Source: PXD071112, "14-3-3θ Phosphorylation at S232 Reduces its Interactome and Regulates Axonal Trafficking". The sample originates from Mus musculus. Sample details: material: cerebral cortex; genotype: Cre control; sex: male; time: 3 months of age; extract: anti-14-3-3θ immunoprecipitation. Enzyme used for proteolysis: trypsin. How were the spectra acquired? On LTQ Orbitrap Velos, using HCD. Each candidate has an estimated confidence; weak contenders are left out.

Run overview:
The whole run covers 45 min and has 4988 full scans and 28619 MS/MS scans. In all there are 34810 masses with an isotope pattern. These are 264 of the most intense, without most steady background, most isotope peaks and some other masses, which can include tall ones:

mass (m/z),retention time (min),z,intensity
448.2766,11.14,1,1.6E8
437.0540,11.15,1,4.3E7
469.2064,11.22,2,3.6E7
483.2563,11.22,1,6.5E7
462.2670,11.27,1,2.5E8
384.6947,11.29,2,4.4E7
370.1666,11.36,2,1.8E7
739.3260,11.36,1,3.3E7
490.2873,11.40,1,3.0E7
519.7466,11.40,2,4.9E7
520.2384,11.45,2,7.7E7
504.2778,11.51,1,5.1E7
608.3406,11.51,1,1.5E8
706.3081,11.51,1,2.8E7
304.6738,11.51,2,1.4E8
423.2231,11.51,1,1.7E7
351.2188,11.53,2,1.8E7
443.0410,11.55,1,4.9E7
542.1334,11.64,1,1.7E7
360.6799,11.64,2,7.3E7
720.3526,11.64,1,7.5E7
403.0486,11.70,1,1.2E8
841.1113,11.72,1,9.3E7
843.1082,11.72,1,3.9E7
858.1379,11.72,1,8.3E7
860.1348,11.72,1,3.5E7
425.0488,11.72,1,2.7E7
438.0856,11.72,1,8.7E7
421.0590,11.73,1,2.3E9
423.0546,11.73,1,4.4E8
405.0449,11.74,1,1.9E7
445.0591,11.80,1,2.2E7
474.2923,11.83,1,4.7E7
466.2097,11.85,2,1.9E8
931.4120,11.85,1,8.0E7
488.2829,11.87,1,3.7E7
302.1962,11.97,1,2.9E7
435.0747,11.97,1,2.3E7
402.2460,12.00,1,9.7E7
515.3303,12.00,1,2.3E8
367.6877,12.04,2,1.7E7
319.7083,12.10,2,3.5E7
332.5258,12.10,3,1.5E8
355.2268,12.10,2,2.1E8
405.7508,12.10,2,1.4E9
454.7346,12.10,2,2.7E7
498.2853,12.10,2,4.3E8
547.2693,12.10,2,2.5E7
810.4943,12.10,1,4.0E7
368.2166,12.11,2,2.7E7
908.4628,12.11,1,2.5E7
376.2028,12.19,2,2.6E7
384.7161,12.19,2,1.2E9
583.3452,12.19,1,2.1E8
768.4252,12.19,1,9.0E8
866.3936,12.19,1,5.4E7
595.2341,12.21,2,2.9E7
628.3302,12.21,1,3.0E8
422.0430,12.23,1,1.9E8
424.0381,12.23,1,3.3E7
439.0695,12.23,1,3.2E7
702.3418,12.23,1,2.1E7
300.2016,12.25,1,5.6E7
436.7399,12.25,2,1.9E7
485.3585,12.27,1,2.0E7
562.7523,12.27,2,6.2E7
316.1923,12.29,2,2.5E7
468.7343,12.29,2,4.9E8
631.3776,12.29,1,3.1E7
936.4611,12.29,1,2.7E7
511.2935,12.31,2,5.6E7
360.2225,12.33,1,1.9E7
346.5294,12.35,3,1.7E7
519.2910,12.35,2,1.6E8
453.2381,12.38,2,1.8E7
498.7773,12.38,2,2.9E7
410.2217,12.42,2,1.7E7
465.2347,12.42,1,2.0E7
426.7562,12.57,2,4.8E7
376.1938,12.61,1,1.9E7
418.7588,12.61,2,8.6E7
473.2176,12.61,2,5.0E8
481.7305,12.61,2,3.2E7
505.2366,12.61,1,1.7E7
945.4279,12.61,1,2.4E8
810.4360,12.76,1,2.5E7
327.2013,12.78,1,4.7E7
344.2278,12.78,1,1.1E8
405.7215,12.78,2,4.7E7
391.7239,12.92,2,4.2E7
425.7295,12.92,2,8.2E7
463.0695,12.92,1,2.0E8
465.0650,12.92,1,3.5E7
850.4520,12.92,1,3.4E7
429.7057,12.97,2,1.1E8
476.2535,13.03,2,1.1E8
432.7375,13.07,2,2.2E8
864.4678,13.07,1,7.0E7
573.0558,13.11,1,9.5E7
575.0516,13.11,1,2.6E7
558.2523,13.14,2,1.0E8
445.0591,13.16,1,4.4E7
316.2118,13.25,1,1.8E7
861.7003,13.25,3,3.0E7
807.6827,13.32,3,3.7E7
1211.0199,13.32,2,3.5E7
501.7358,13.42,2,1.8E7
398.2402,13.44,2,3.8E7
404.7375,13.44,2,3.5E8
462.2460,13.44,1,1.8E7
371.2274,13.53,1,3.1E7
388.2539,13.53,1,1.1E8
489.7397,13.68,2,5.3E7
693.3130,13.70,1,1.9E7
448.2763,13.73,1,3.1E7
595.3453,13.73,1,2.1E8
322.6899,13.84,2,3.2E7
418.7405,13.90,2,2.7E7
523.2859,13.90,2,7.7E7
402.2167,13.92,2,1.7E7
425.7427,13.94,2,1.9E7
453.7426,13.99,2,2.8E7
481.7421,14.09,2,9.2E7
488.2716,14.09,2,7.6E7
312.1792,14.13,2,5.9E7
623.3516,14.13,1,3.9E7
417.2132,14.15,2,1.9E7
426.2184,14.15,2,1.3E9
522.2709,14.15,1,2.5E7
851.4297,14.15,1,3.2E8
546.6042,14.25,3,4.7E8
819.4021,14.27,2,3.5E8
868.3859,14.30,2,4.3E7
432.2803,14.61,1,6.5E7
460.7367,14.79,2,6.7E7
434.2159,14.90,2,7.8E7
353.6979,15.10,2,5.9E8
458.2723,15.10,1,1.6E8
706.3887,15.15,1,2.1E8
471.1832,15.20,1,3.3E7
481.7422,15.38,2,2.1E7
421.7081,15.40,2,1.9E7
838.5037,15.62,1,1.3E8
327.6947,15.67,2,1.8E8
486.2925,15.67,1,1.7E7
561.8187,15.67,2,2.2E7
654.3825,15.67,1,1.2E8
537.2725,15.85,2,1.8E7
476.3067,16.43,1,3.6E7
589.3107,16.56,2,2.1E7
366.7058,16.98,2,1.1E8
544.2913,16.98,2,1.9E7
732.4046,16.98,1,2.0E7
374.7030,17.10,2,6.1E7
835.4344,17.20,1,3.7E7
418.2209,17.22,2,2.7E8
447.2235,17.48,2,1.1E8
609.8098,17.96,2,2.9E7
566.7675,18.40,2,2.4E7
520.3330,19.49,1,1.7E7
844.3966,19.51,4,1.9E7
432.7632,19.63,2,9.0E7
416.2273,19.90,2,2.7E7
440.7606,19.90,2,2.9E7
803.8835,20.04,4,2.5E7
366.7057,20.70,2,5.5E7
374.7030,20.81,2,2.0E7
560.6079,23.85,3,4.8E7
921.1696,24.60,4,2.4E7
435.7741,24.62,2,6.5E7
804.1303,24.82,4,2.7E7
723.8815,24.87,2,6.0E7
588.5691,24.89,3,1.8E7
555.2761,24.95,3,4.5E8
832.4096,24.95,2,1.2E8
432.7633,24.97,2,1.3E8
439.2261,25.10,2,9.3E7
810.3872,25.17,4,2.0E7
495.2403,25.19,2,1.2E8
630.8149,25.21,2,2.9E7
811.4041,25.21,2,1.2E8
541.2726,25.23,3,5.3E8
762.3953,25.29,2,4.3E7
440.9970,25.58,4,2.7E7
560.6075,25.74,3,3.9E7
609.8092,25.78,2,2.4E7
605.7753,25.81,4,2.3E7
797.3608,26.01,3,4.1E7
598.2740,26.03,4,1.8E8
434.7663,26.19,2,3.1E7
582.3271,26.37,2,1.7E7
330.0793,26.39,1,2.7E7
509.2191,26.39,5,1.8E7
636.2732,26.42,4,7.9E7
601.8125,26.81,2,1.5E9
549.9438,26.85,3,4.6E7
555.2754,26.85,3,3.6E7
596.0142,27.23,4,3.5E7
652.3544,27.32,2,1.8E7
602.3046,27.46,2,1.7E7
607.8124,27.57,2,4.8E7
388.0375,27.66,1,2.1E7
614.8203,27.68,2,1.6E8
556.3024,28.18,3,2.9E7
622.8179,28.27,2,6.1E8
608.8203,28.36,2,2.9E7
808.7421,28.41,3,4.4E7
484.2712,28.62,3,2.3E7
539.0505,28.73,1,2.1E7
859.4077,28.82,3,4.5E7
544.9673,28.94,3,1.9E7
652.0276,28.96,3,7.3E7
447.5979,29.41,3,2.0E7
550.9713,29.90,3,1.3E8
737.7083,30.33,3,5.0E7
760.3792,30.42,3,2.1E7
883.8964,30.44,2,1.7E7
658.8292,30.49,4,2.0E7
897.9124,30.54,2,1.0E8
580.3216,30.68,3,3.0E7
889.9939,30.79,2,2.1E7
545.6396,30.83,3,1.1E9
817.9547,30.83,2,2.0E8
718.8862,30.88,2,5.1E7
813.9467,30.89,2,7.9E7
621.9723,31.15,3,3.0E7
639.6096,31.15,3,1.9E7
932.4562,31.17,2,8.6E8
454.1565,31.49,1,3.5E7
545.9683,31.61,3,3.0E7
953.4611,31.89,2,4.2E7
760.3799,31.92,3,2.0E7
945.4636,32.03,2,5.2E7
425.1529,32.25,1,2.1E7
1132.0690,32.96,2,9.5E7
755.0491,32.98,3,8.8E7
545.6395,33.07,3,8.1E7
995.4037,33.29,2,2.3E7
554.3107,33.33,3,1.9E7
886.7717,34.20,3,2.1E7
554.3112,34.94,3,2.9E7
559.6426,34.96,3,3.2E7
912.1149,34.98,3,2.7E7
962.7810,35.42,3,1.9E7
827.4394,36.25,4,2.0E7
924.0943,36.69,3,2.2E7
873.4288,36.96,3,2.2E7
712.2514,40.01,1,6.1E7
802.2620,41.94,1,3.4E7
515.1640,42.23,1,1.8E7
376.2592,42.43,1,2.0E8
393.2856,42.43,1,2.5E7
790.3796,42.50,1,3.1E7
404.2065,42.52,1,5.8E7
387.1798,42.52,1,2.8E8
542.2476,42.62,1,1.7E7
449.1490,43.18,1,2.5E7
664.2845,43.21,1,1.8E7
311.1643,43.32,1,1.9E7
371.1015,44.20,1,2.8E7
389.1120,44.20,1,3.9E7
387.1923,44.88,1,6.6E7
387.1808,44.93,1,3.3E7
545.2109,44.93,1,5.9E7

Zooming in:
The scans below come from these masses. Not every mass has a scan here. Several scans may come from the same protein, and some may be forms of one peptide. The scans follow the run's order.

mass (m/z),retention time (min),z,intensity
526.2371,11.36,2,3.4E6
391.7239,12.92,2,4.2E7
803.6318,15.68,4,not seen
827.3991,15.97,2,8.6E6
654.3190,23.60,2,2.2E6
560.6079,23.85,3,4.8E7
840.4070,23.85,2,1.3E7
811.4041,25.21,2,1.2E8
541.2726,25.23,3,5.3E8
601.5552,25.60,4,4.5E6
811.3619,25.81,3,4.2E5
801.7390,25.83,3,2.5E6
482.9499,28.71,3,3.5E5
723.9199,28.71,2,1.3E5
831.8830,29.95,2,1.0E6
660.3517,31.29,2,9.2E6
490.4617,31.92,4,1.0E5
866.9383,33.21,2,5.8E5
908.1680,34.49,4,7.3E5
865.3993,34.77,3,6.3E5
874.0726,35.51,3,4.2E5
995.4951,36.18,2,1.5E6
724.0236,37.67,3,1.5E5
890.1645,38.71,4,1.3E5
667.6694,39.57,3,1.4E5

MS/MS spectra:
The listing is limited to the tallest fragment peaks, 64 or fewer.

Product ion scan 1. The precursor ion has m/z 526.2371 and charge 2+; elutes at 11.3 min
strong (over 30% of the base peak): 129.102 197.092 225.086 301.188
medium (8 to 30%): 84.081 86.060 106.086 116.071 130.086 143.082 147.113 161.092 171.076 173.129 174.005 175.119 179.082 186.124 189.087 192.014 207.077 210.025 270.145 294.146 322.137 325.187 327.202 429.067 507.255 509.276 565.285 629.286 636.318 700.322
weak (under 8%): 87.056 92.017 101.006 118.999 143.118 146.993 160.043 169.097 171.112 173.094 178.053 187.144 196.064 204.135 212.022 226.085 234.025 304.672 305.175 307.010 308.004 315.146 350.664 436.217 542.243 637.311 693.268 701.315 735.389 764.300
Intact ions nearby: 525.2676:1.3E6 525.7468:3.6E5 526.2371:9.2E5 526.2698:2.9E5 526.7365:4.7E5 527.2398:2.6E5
Labelled peaks: b_3-H2O (270.145), b_2 (189.087), y_1 (175.119), a_2 (161.092), b_2-H2O (171.076), y_5 (693.268)
Best match: STVASM(+31.99)MHR (prob. 20%); STVASMM(+31.99)HR (prob. 15%)
These differ only in where the modification sits.
Protein: Calcium/calmodulin-dependent protein kinase type II subunit beta (Camk2b, P28652) (or a close relative), if the peptide is right

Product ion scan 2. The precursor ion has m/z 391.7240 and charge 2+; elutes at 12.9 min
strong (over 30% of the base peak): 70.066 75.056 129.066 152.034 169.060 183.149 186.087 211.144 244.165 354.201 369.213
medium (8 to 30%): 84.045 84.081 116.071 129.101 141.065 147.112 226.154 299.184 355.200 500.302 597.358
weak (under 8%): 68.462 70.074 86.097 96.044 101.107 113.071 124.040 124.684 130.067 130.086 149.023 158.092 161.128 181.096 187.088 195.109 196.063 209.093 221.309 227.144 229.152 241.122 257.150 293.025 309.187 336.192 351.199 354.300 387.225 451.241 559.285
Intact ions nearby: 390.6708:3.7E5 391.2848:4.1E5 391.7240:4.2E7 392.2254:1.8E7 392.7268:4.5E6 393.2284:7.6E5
Labelled peaks: y_2 (244.165), imm(P) (70.066), b_3 (355.200), y_1-H2O (129.101), imm(E-H2O) (84.045), b_2 (226.154), y_1 (147.112), imm(K-NH3) (84.081), y_1-NH3 (130.086), a_1 (101.107)
Best match: KPEPSPK (prob. 75%)
Protein: Cadherin-related family member 5 (Cdhr5, Q8VHF2), if the peptide is right

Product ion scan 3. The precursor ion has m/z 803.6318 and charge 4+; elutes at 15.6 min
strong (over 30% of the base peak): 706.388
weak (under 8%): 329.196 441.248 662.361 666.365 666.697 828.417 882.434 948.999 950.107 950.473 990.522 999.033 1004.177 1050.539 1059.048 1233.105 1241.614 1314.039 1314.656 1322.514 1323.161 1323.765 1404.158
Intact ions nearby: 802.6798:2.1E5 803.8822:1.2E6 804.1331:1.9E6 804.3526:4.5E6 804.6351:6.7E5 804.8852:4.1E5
Labelled peaks: none
Best match: not identified

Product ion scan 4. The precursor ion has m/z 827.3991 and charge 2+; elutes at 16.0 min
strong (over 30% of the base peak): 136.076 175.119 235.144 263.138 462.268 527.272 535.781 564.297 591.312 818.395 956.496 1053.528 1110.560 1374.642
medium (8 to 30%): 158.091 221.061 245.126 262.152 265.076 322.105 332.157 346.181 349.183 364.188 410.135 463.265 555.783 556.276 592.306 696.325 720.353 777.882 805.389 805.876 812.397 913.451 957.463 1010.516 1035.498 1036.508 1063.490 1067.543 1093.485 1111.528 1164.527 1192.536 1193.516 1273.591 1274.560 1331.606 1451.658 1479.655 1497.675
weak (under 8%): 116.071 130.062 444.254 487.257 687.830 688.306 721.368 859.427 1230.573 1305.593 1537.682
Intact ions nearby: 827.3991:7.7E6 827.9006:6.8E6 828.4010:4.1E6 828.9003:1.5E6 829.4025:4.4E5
Labelled peaks: none
Best match: no reliable match

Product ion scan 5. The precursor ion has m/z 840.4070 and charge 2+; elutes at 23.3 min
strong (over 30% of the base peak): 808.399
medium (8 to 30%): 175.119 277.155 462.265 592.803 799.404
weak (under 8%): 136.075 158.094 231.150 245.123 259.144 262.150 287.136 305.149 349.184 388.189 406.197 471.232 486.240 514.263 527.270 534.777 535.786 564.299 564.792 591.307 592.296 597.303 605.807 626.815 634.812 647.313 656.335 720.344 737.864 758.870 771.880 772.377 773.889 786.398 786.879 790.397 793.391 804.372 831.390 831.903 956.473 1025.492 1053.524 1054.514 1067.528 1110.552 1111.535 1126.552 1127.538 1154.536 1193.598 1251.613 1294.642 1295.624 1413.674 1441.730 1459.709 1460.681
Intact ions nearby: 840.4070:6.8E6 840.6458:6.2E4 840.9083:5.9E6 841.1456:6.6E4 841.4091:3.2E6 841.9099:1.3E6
Labelled peaks: a_2 (277.155), y_4 (462.265), y_1 (175.119), y_10-NH3 (1110.552), y_9-NH3++ (527.270), b_2 (305.149), y_9-NH3 (1053.524), y_10++ (564.299), b_3-H2O (388.189), b_2-H2O (287.136), y_5 (591.307), imm(Y) (136.075), y_9++ (535.786), p-H2O++ (831.390), y_8-NH3 (956.473), b_3 (406.197), y_6 (720.344), y_2 (262.150), y_1-NH3 (158.094), y_2-NH3 (245.123), y_3 (349.184), p-NH3++ (831.903), b_7 (804.372)
Best match: (+42.01)-VYTM(+15.99)GPPREELSSR (prob. 90%)

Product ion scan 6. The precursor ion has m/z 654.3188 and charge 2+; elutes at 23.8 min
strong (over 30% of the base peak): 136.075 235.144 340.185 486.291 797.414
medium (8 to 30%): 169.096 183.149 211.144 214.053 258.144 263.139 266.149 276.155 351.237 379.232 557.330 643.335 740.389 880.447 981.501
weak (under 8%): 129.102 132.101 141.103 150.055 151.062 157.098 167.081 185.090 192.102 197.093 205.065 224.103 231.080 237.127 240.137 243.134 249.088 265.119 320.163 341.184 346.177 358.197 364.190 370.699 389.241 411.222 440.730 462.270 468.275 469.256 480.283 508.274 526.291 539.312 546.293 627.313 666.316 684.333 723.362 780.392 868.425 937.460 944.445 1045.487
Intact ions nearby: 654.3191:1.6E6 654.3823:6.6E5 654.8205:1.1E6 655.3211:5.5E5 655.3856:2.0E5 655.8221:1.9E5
Labelled peaks: y_7 (797.414), imm(Y) (136.075), a_2 (235.144), y_6 (740.389), y_9-CH4SO (981.501), y_8-CH4SO (880.447), b_2 (263.139), y_5 (643.335), b_3 (364.190), y_8 (944.445), y_9 (1045.487), b_3-H2O (346.177), y_4 (546.293), y_6++ (370.699), y_1 (132.101), y_6-NH3 (723.362), y_2-H2O (243.134), y_7-NH3 (780.392)
Best match: VYTM(+15.99)GPPREEL (prob. 99%)

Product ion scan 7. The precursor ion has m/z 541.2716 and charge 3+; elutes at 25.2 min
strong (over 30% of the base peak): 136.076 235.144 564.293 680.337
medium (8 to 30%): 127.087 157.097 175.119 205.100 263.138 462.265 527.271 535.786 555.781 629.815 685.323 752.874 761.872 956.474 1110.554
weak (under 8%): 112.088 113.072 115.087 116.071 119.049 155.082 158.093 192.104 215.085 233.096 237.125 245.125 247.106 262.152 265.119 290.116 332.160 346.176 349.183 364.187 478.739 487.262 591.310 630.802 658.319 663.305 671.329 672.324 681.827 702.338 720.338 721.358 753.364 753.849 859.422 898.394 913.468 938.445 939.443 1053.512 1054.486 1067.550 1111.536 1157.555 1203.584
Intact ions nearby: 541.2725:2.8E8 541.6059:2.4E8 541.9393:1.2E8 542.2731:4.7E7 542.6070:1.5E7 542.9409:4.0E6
Relative to scan 5, this peptide measures about 58.01 Da lighter. Shared peaks include that scan's y_1, y_2, y_3, y_4, y_5, y_9++ and y_10++.
Labelled peaks: imm(Y) (136.076), y_12++ (680.337), a_2 (235.144), y_10++ (564.293), y_11++ (629.815), y_13++ (761.872), y_9-NH3++ (527.271), y_1 (175.119), y_8-NH3 (956.474), y_9++ (535.786), b_2 (263.138), y_4 (462.265), int TM-CO (205.100), y_10-NH3 (1110.554), y_13-H2O++ (752.874), y_10-NH3++ (555.781), int GP-CO (127.087), y_13-NH3++ (753.364), y_1-NH3 (158.093), y_5 (591.310), y_12-H2O++ (671.329), int TM (233.096), int GP (155.082), int YT-CO (237.125), int YT (265.119), b_3-H2O (346.176), b_3 (364.187), b_2-H2O (245.125), y_3 (349.183), y_8++ (487.262), y_2 (262.152), int YT-H2O (247.106), y_3-NH3 (332.160), y_7-NH3 (859.422), y_8-NH3++ (478.739), int TM-H2O (215.085), int TMG (290.116), y_6-H2O (702.338), imm(R-NH3) (112.088), b_12-NH3++ (672.324)
Best match: VYTMGPPREELSSR (prob. 99%)

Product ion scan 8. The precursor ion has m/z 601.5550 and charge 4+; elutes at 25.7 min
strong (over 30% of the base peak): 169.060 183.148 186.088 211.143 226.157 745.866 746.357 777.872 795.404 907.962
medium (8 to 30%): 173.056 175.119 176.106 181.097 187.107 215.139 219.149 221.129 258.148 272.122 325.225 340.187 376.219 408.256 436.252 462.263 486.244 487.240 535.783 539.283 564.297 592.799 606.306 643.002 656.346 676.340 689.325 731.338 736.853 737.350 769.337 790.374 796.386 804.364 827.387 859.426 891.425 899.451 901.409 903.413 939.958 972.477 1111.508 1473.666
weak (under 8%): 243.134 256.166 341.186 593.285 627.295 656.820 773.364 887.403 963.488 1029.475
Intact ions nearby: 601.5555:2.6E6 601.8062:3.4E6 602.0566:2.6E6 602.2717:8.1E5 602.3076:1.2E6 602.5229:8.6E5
Labelled peaks: y_13++ (777.872), b_2-NH3 (169.060), b_2 (186.088), y_10++ (564.297), y_16++ (939.958), y_1 (175.119), y_7-NH3 (859.426), y_4 (462.263), y_14++ (827.387), y_9++ (535.783), y_13-NH3++ (769.337)
Best match: GQPLEPKVYTM(+31.99)GPPREELSSR (prob. 40%)

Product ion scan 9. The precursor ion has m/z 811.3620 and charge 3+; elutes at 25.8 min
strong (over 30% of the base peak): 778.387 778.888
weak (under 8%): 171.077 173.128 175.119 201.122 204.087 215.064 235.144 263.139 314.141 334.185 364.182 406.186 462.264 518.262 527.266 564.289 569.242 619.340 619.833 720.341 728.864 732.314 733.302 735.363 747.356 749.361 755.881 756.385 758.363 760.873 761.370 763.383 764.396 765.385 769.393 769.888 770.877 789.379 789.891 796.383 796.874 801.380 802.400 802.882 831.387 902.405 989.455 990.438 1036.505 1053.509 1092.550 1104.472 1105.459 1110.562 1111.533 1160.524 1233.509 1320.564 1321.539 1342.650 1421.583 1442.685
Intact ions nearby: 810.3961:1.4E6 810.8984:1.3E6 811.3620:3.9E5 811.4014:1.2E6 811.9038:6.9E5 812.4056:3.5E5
Labelled peaks: y_5 (732.314), y_8 (989.455), y_6 (831.387), y_9 (1104.472), y_11 (1320.564), y_1 (175.119), y_7 (902.405), y_4 (569.242), y_10 (1233.509), y_12 (1421.583), y_3 (406.186)
Best match: TAYM(+15.99)QLSSLTSEDSAVYYC(+57.02)AR (prob. 90%)
Protein: Ig heavy chain V region 1-72 (Ighv1-72, P06328) (or a close relative)

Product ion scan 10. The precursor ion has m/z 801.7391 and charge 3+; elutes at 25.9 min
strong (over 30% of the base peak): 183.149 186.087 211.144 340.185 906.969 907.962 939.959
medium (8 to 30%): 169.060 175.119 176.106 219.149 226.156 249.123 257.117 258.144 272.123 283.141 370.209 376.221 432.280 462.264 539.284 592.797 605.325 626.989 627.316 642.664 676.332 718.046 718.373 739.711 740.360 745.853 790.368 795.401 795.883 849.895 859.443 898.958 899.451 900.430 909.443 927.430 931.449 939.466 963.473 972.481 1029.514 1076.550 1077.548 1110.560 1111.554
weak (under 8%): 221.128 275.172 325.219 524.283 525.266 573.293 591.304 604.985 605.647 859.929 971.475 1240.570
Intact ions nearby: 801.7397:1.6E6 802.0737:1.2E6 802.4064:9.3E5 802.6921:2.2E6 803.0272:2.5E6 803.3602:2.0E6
Labelled peaks: b_2 (186.087), y_16++ (939.959), b_2-NH3 (169.060), y_4 (462.264), y_7-NH3 (859.443), b_3 (283.141), y_1 (175.119), y_10-NH3 (1110.560), y_16-NH3++ (931.449), y_5 (591.304), b_5 (525.266), b_17++ (971.475), y_5-H2O (573.293)
Best match: GQPLEP(+15.99)KVYTM(+15.99)GPPREELSSR (prob. 20%); GQPLEPKVYTM(+15.99)GPP(+15.99)REELSSR (prob. 10%); GQPLEPKVYTM(+15.99)GP(+15.99)PREELSSR (prob. 5%)
These differ only in where the modification sits.

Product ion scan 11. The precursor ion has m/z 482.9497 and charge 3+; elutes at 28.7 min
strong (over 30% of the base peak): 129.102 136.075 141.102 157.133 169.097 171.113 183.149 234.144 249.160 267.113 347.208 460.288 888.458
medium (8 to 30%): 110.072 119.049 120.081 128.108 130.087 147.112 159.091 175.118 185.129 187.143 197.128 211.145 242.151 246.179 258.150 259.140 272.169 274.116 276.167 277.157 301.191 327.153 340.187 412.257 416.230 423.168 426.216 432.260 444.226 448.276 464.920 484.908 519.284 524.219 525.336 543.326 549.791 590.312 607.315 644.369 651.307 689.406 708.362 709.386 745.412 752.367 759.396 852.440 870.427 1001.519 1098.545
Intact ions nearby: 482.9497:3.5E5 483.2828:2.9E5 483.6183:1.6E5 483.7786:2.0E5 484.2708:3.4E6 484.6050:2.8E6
Labelled peaks: y_4 (460.288), y_3 (347.208), b_3++ (171.113), y_1 (175.118), y_5-CH4SO (543.326), y_6-CH4SO (644.369), y_6 (708.362), y_5 (607.315), a_1 (128.108), b_5 (525.336), y_2-NH3 (259.140), b_4 (412.257), y_2 (276.167)
Best match: (+42.01)-LKGAILTTM(+15.99)LATR (prob. 85%)
Protein: Calcium/calmodulin-dependent protein kinase type II subunit alpha (Camk2a, P11798) (or a close relative)

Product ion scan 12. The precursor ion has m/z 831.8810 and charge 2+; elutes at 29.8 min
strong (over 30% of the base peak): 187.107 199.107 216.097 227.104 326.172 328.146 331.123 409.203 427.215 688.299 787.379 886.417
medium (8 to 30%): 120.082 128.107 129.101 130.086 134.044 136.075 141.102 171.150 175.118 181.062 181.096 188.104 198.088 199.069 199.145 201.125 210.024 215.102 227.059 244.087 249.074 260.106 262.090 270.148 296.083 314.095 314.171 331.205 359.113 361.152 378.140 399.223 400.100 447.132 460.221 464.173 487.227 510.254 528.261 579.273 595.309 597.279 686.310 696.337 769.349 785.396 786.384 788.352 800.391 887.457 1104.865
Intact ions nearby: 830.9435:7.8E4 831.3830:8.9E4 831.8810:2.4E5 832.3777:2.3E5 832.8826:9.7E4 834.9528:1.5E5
Labelled peaks: b_4 (427.215), b_7 (787.379), int PEV (326.172), b_3 (328.146), int SQD (331.123), b_8 (886.417), b_4-H2O (409.203), b_6 (688.299), b_2 (199.107), y_4-NH3 (447.132), y_1 (134.044), int VVD (314.171), y_2 (249.074), a_4 (399.223), b_7-H2O (769.349), y_3-H2O (359.113), int VTC(+57.02) (361.152), b_5 (528.261), int VTC(+57.02)V (460.221), int PEVTC(+57.02)V (686.310), b_5-H2O (510.254), b_2-H2O (181.096)
Best match: TPEVTC(+57.02)VVVDVSQDD (prob. 99%)

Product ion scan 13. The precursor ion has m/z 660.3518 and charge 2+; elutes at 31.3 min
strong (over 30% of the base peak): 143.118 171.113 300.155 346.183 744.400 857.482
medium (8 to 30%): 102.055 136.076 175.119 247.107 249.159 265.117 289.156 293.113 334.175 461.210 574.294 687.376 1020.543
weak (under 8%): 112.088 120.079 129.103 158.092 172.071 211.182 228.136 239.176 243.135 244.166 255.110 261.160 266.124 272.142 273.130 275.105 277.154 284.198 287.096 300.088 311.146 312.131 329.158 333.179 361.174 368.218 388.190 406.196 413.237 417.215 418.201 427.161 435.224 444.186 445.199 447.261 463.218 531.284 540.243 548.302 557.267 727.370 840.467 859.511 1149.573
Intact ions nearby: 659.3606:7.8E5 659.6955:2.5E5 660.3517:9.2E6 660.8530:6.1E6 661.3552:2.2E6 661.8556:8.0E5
Labelled peaks: none
Best match: unknown

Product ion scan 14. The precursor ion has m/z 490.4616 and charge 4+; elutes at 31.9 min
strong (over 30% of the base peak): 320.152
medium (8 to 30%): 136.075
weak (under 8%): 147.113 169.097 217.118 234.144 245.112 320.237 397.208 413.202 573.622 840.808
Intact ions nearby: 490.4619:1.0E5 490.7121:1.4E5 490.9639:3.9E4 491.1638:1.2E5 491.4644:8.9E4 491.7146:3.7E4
Labelled peaks: none
Best match: no confident match

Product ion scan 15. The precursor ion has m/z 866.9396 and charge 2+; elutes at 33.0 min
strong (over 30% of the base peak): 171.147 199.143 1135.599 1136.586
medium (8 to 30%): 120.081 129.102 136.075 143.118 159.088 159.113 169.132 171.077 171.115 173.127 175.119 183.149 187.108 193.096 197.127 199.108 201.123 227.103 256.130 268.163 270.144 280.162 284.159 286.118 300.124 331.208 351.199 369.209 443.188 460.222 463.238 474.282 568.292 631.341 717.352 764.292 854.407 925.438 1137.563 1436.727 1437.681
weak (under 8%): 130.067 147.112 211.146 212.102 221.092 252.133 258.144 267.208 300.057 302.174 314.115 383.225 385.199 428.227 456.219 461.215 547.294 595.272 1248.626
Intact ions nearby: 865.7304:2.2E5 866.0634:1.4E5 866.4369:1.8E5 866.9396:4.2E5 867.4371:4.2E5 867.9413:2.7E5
Labelled peaks: none
Best match: no confident match

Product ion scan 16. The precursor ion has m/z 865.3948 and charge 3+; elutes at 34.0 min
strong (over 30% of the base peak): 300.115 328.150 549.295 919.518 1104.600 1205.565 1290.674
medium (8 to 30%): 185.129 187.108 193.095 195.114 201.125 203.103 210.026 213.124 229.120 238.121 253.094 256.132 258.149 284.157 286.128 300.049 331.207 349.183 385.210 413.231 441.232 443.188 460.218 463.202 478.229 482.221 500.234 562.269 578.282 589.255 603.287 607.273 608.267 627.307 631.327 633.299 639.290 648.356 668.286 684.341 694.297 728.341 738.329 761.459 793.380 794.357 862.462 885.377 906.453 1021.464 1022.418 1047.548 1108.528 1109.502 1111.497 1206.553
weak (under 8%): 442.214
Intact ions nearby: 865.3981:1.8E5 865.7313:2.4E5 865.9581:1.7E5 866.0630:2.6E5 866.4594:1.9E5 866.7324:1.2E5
Labelled peaks: y_10 (1205.565), y_6 (793.380), y_3-H2O (460.218), b_2 (187.108), y_4 (607.273), b_3-H2O (256.132), y_7 (906.453), y_4-H2O (589.255), y_3 (478.229), y_9 (1108.528), int PSDIS (500.234), y_10++ (603.287), y_2-H2O (258.149)
Best match: SVSLTC(+57.02)M(+15.99)INGFYPSDISVEW(+15.99)EK (prob. 40%)

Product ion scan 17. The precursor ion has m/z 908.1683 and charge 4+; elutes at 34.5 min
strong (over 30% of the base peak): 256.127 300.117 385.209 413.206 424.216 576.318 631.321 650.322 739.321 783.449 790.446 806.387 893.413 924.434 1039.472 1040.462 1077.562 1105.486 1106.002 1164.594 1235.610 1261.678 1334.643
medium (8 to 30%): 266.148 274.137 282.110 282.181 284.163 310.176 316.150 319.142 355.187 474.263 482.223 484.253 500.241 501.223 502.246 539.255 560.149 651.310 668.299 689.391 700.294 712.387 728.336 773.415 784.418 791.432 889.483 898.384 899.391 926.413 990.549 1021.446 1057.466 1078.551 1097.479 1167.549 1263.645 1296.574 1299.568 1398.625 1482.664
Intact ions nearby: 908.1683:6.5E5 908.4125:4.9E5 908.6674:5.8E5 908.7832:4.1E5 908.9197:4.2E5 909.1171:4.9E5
Labelled peaks: none
Best match: unassigned

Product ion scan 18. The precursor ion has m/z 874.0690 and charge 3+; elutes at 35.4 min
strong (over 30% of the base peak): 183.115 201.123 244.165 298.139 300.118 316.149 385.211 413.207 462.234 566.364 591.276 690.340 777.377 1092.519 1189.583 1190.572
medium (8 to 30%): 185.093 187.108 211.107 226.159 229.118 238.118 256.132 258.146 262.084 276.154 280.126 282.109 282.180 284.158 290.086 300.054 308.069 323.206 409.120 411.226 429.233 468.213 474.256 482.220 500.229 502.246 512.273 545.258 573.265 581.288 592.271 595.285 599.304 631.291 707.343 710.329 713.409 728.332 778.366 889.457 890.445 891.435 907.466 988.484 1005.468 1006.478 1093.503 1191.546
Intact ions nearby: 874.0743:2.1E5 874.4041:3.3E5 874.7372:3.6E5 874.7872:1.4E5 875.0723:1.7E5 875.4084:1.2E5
Labelled peaks: a_2 (201.123), int PSD (300.118), y_10 (1189.583), y_6 (777.377), y_4 (591.276), b_3-H2O (298.139), y_3 (462.234), y_9 (1092.519), b_3 (316.149), y_5 (690.340), b_2 (229.118), y_10++ (595.285), int PSD-H2O (282.109), y_2-H2O (258.146), int VS (187.108), y_4-H2O (573.265), y_2 (276.154), b_2-H2O (211.107), b_5-H2O (512.273), b_4-H2O (411.226), int PS (185.093), int TC(+57.02) (262.084), int TC(+57.02)M(+15.99) (409.120), int PSDISV (599.304), b_4 (429.233)
Best match: (+42.01)-SVSLTC(+57.02)M(+15.99)INGFYPSDISVEWEK (prob. 90%)

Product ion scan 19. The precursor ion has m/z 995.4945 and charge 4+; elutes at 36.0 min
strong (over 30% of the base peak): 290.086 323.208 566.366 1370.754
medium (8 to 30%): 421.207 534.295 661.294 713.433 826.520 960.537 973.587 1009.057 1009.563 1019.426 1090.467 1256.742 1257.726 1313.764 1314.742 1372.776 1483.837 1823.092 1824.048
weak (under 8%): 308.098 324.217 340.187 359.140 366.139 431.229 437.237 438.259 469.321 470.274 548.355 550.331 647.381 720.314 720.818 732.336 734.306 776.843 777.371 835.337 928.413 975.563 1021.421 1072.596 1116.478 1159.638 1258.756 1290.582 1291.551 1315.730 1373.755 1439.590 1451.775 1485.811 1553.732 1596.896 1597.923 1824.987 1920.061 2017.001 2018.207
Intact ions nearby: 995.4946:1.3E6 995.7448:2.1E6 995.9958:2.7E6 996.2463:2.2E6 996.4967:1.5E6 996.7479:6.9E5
Labelled peaks: none
Best match: unknown

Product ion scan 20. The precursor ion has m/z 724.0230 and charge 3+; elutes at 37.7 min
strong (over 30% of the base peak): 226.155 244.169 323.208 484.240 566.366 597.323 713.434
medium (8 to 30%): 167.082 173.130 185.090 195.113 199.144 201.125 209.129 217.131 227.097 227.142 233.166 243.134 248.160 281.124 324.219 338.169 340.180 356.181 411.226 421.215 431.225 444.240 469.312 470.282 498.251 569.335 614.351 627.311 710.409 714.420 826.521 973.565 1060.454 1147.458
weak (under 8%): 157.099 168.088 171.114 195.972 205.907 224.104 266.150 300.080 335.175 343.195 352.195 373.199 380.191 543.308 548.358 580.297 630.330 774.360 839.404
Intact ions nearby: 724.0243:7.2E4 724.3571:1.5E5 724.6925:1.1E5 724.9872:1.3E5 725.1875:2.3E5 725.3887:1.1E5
Labelled peaks: b_5 (597.323), b_4 (484.240), y_4 (498.251), b_2 (227.142), b_2-H2O (209.129), y_2 (248.160), a_2 (199.144), b_6 (710.409), y_3 (411.226), b_3-H2O (338.169), y_9 (1060.454), b_3 (356.181), y_6 (774.360), b_5-NH3 (580.297)
Best match: (+26.02)-VTEQLIEAISNGDFESYTK (prob. 90%)
Protein: Calcium/calmodulin-dependent protein kinase type II subunit alpha (Camk2a, P11798)

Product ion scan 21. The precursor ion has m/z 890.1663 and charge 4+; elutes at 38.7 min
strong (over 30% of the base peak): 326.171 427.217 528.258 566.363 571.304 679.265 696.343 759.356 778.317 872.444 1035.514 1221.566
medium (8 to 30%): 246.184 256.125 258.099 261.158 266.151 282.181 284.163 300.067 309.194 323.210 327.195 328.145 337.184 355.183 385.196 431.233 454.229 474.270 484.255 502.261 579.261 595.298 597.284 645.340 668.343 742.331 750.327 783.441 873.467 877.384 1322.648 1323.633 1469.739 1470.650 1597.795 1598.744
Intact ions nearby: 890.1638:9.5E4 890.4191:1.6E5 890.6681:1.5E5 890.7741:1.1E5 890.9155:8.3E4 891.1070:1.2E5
Labelled peaks: y_8 (1035.514), y_7 (872.444), b_6 (679.265), b_7 (778.317), int PEV (326.171), b_4 (427.217), b_5 (528.258), y_4++ (266.151), a_7 (750.327), y_10 (1322.648), y_12 (1597.795), b_8 (877.384), y_11 (1469.739), int PEVQ (454.229), b_3 (328.145), y_5 (645.340)
Best match: TPEVTC(+47.98)VVVDVSQDDPEVQFTWYINNEQVR (prob. 40%)

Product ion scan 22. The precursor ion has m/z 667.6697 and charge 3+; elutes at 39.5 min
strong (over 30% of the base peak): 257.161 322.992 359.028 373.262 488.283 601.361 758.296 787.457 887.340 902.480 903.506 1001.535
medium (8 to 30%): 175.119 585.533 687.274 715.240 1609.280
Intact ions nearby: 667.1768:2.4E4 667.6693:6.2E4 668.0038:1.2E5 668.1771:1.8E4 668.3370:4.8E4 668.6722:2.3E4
Labelled peaks: y_8 (902.480), y_5 (601.361), b_8 (887.340), y_3 (373.262), y_7 (787.457), b_7 (758.296), y_9 (1001.535), y_4 (488.283), y_2-NH3 (257.161), y_1 (175.119), b_6 (687.274)
Best match: (+42.01)-GHYTEGAELVDSVLDVVR (prob. 80%)
Protein: Tubulin beta-2A chain (Tubb2a, Q7TMM9) (or a close relative), if the peptide is right

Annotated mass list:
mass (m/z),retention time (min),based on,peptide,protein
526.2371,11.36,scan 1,STVASM(+31.99)MHR (only a guess),"Camk2b (or a close relative), if the peptide is right"
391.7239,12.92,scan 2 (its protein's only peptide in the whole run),KPEPSPK (uncertain),"Cdhr5, if the peptide is right (rests on one peptide)"
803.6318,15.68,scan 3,unknown,-
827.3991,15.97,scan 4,unknown,-
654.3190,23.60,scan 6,VYTM(+15.99)GPPREEL,-
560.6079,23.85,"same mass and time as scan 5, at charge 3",(+42.01)-VYTM(+15.99)GPPREELSSR,-
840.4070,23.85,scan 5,(+42.01)-VYTM(+15.99)GPPREELSSR,-
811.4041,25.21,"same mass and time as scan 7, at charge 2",VYTMGPPREELSSR,-
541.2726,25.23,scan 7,VYTMGPPREELSSR,-
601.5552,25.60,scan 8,GQPLEPKVYTM(+31.99)GPPREELSSR (only a guess),-
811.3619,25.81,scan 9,TAYM(+15.99)QLSSLTSEDSAVYYC(+57.02)AR,Ighv1-72 (or a close relative)
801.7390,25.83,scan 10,GQPLEP(+15.99)KVYTM(+15.99)GPPREELSSR (only a guess),-
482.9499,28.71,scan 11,(+42.01)-LKGAILTTM(+15.99)LATR,Camk2a (or a close relative)
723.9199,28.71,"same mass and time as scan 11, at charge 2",(+42.01)-LKGAILTTM(+15.99)LATR,Camk2a (or a close relative)
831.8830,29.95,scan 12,TPEVTC(+57.02)VVVDVSQDD,-
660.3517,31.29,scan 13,unknown,-
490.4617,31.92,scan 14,unknown,-
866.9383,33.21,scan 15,unknown,-
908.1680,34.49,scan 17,unknown,-
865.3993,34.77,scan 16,SVSLTC(+57.02)M(+15.99)INGFYPSDISVEW(+15.99)EK (only a guess),-
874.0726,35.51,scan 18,(+42.01)-SVSLTC(+57.02)M(+15.99)INGFYPSDISVEWEK,-
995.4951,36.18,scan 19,unknown,-
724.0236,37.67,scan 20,(+26.02)-VTEQLIEAISNGDFESYTK,Camk2a
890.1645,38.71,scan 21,TPEVTC(+47.98)VVVDVSQDDPEVQFTWYINNEQVR (only a guess),-
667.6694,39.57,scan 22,(+42.01)-GHYTEGAELVDSVLDVVR (uncertain),"Tubb2a (or a close relative), if the peptide is right"

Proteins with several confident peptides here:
- Scans 11 and 20: 2 peptides of Calcium/calmodulin-dependent protein kinase type II subunit alpha (Camk2a, P11798). These scans cover residues 299-311 and 353-371 of its 478 residues. 1 of the peptides could also come from a close relative.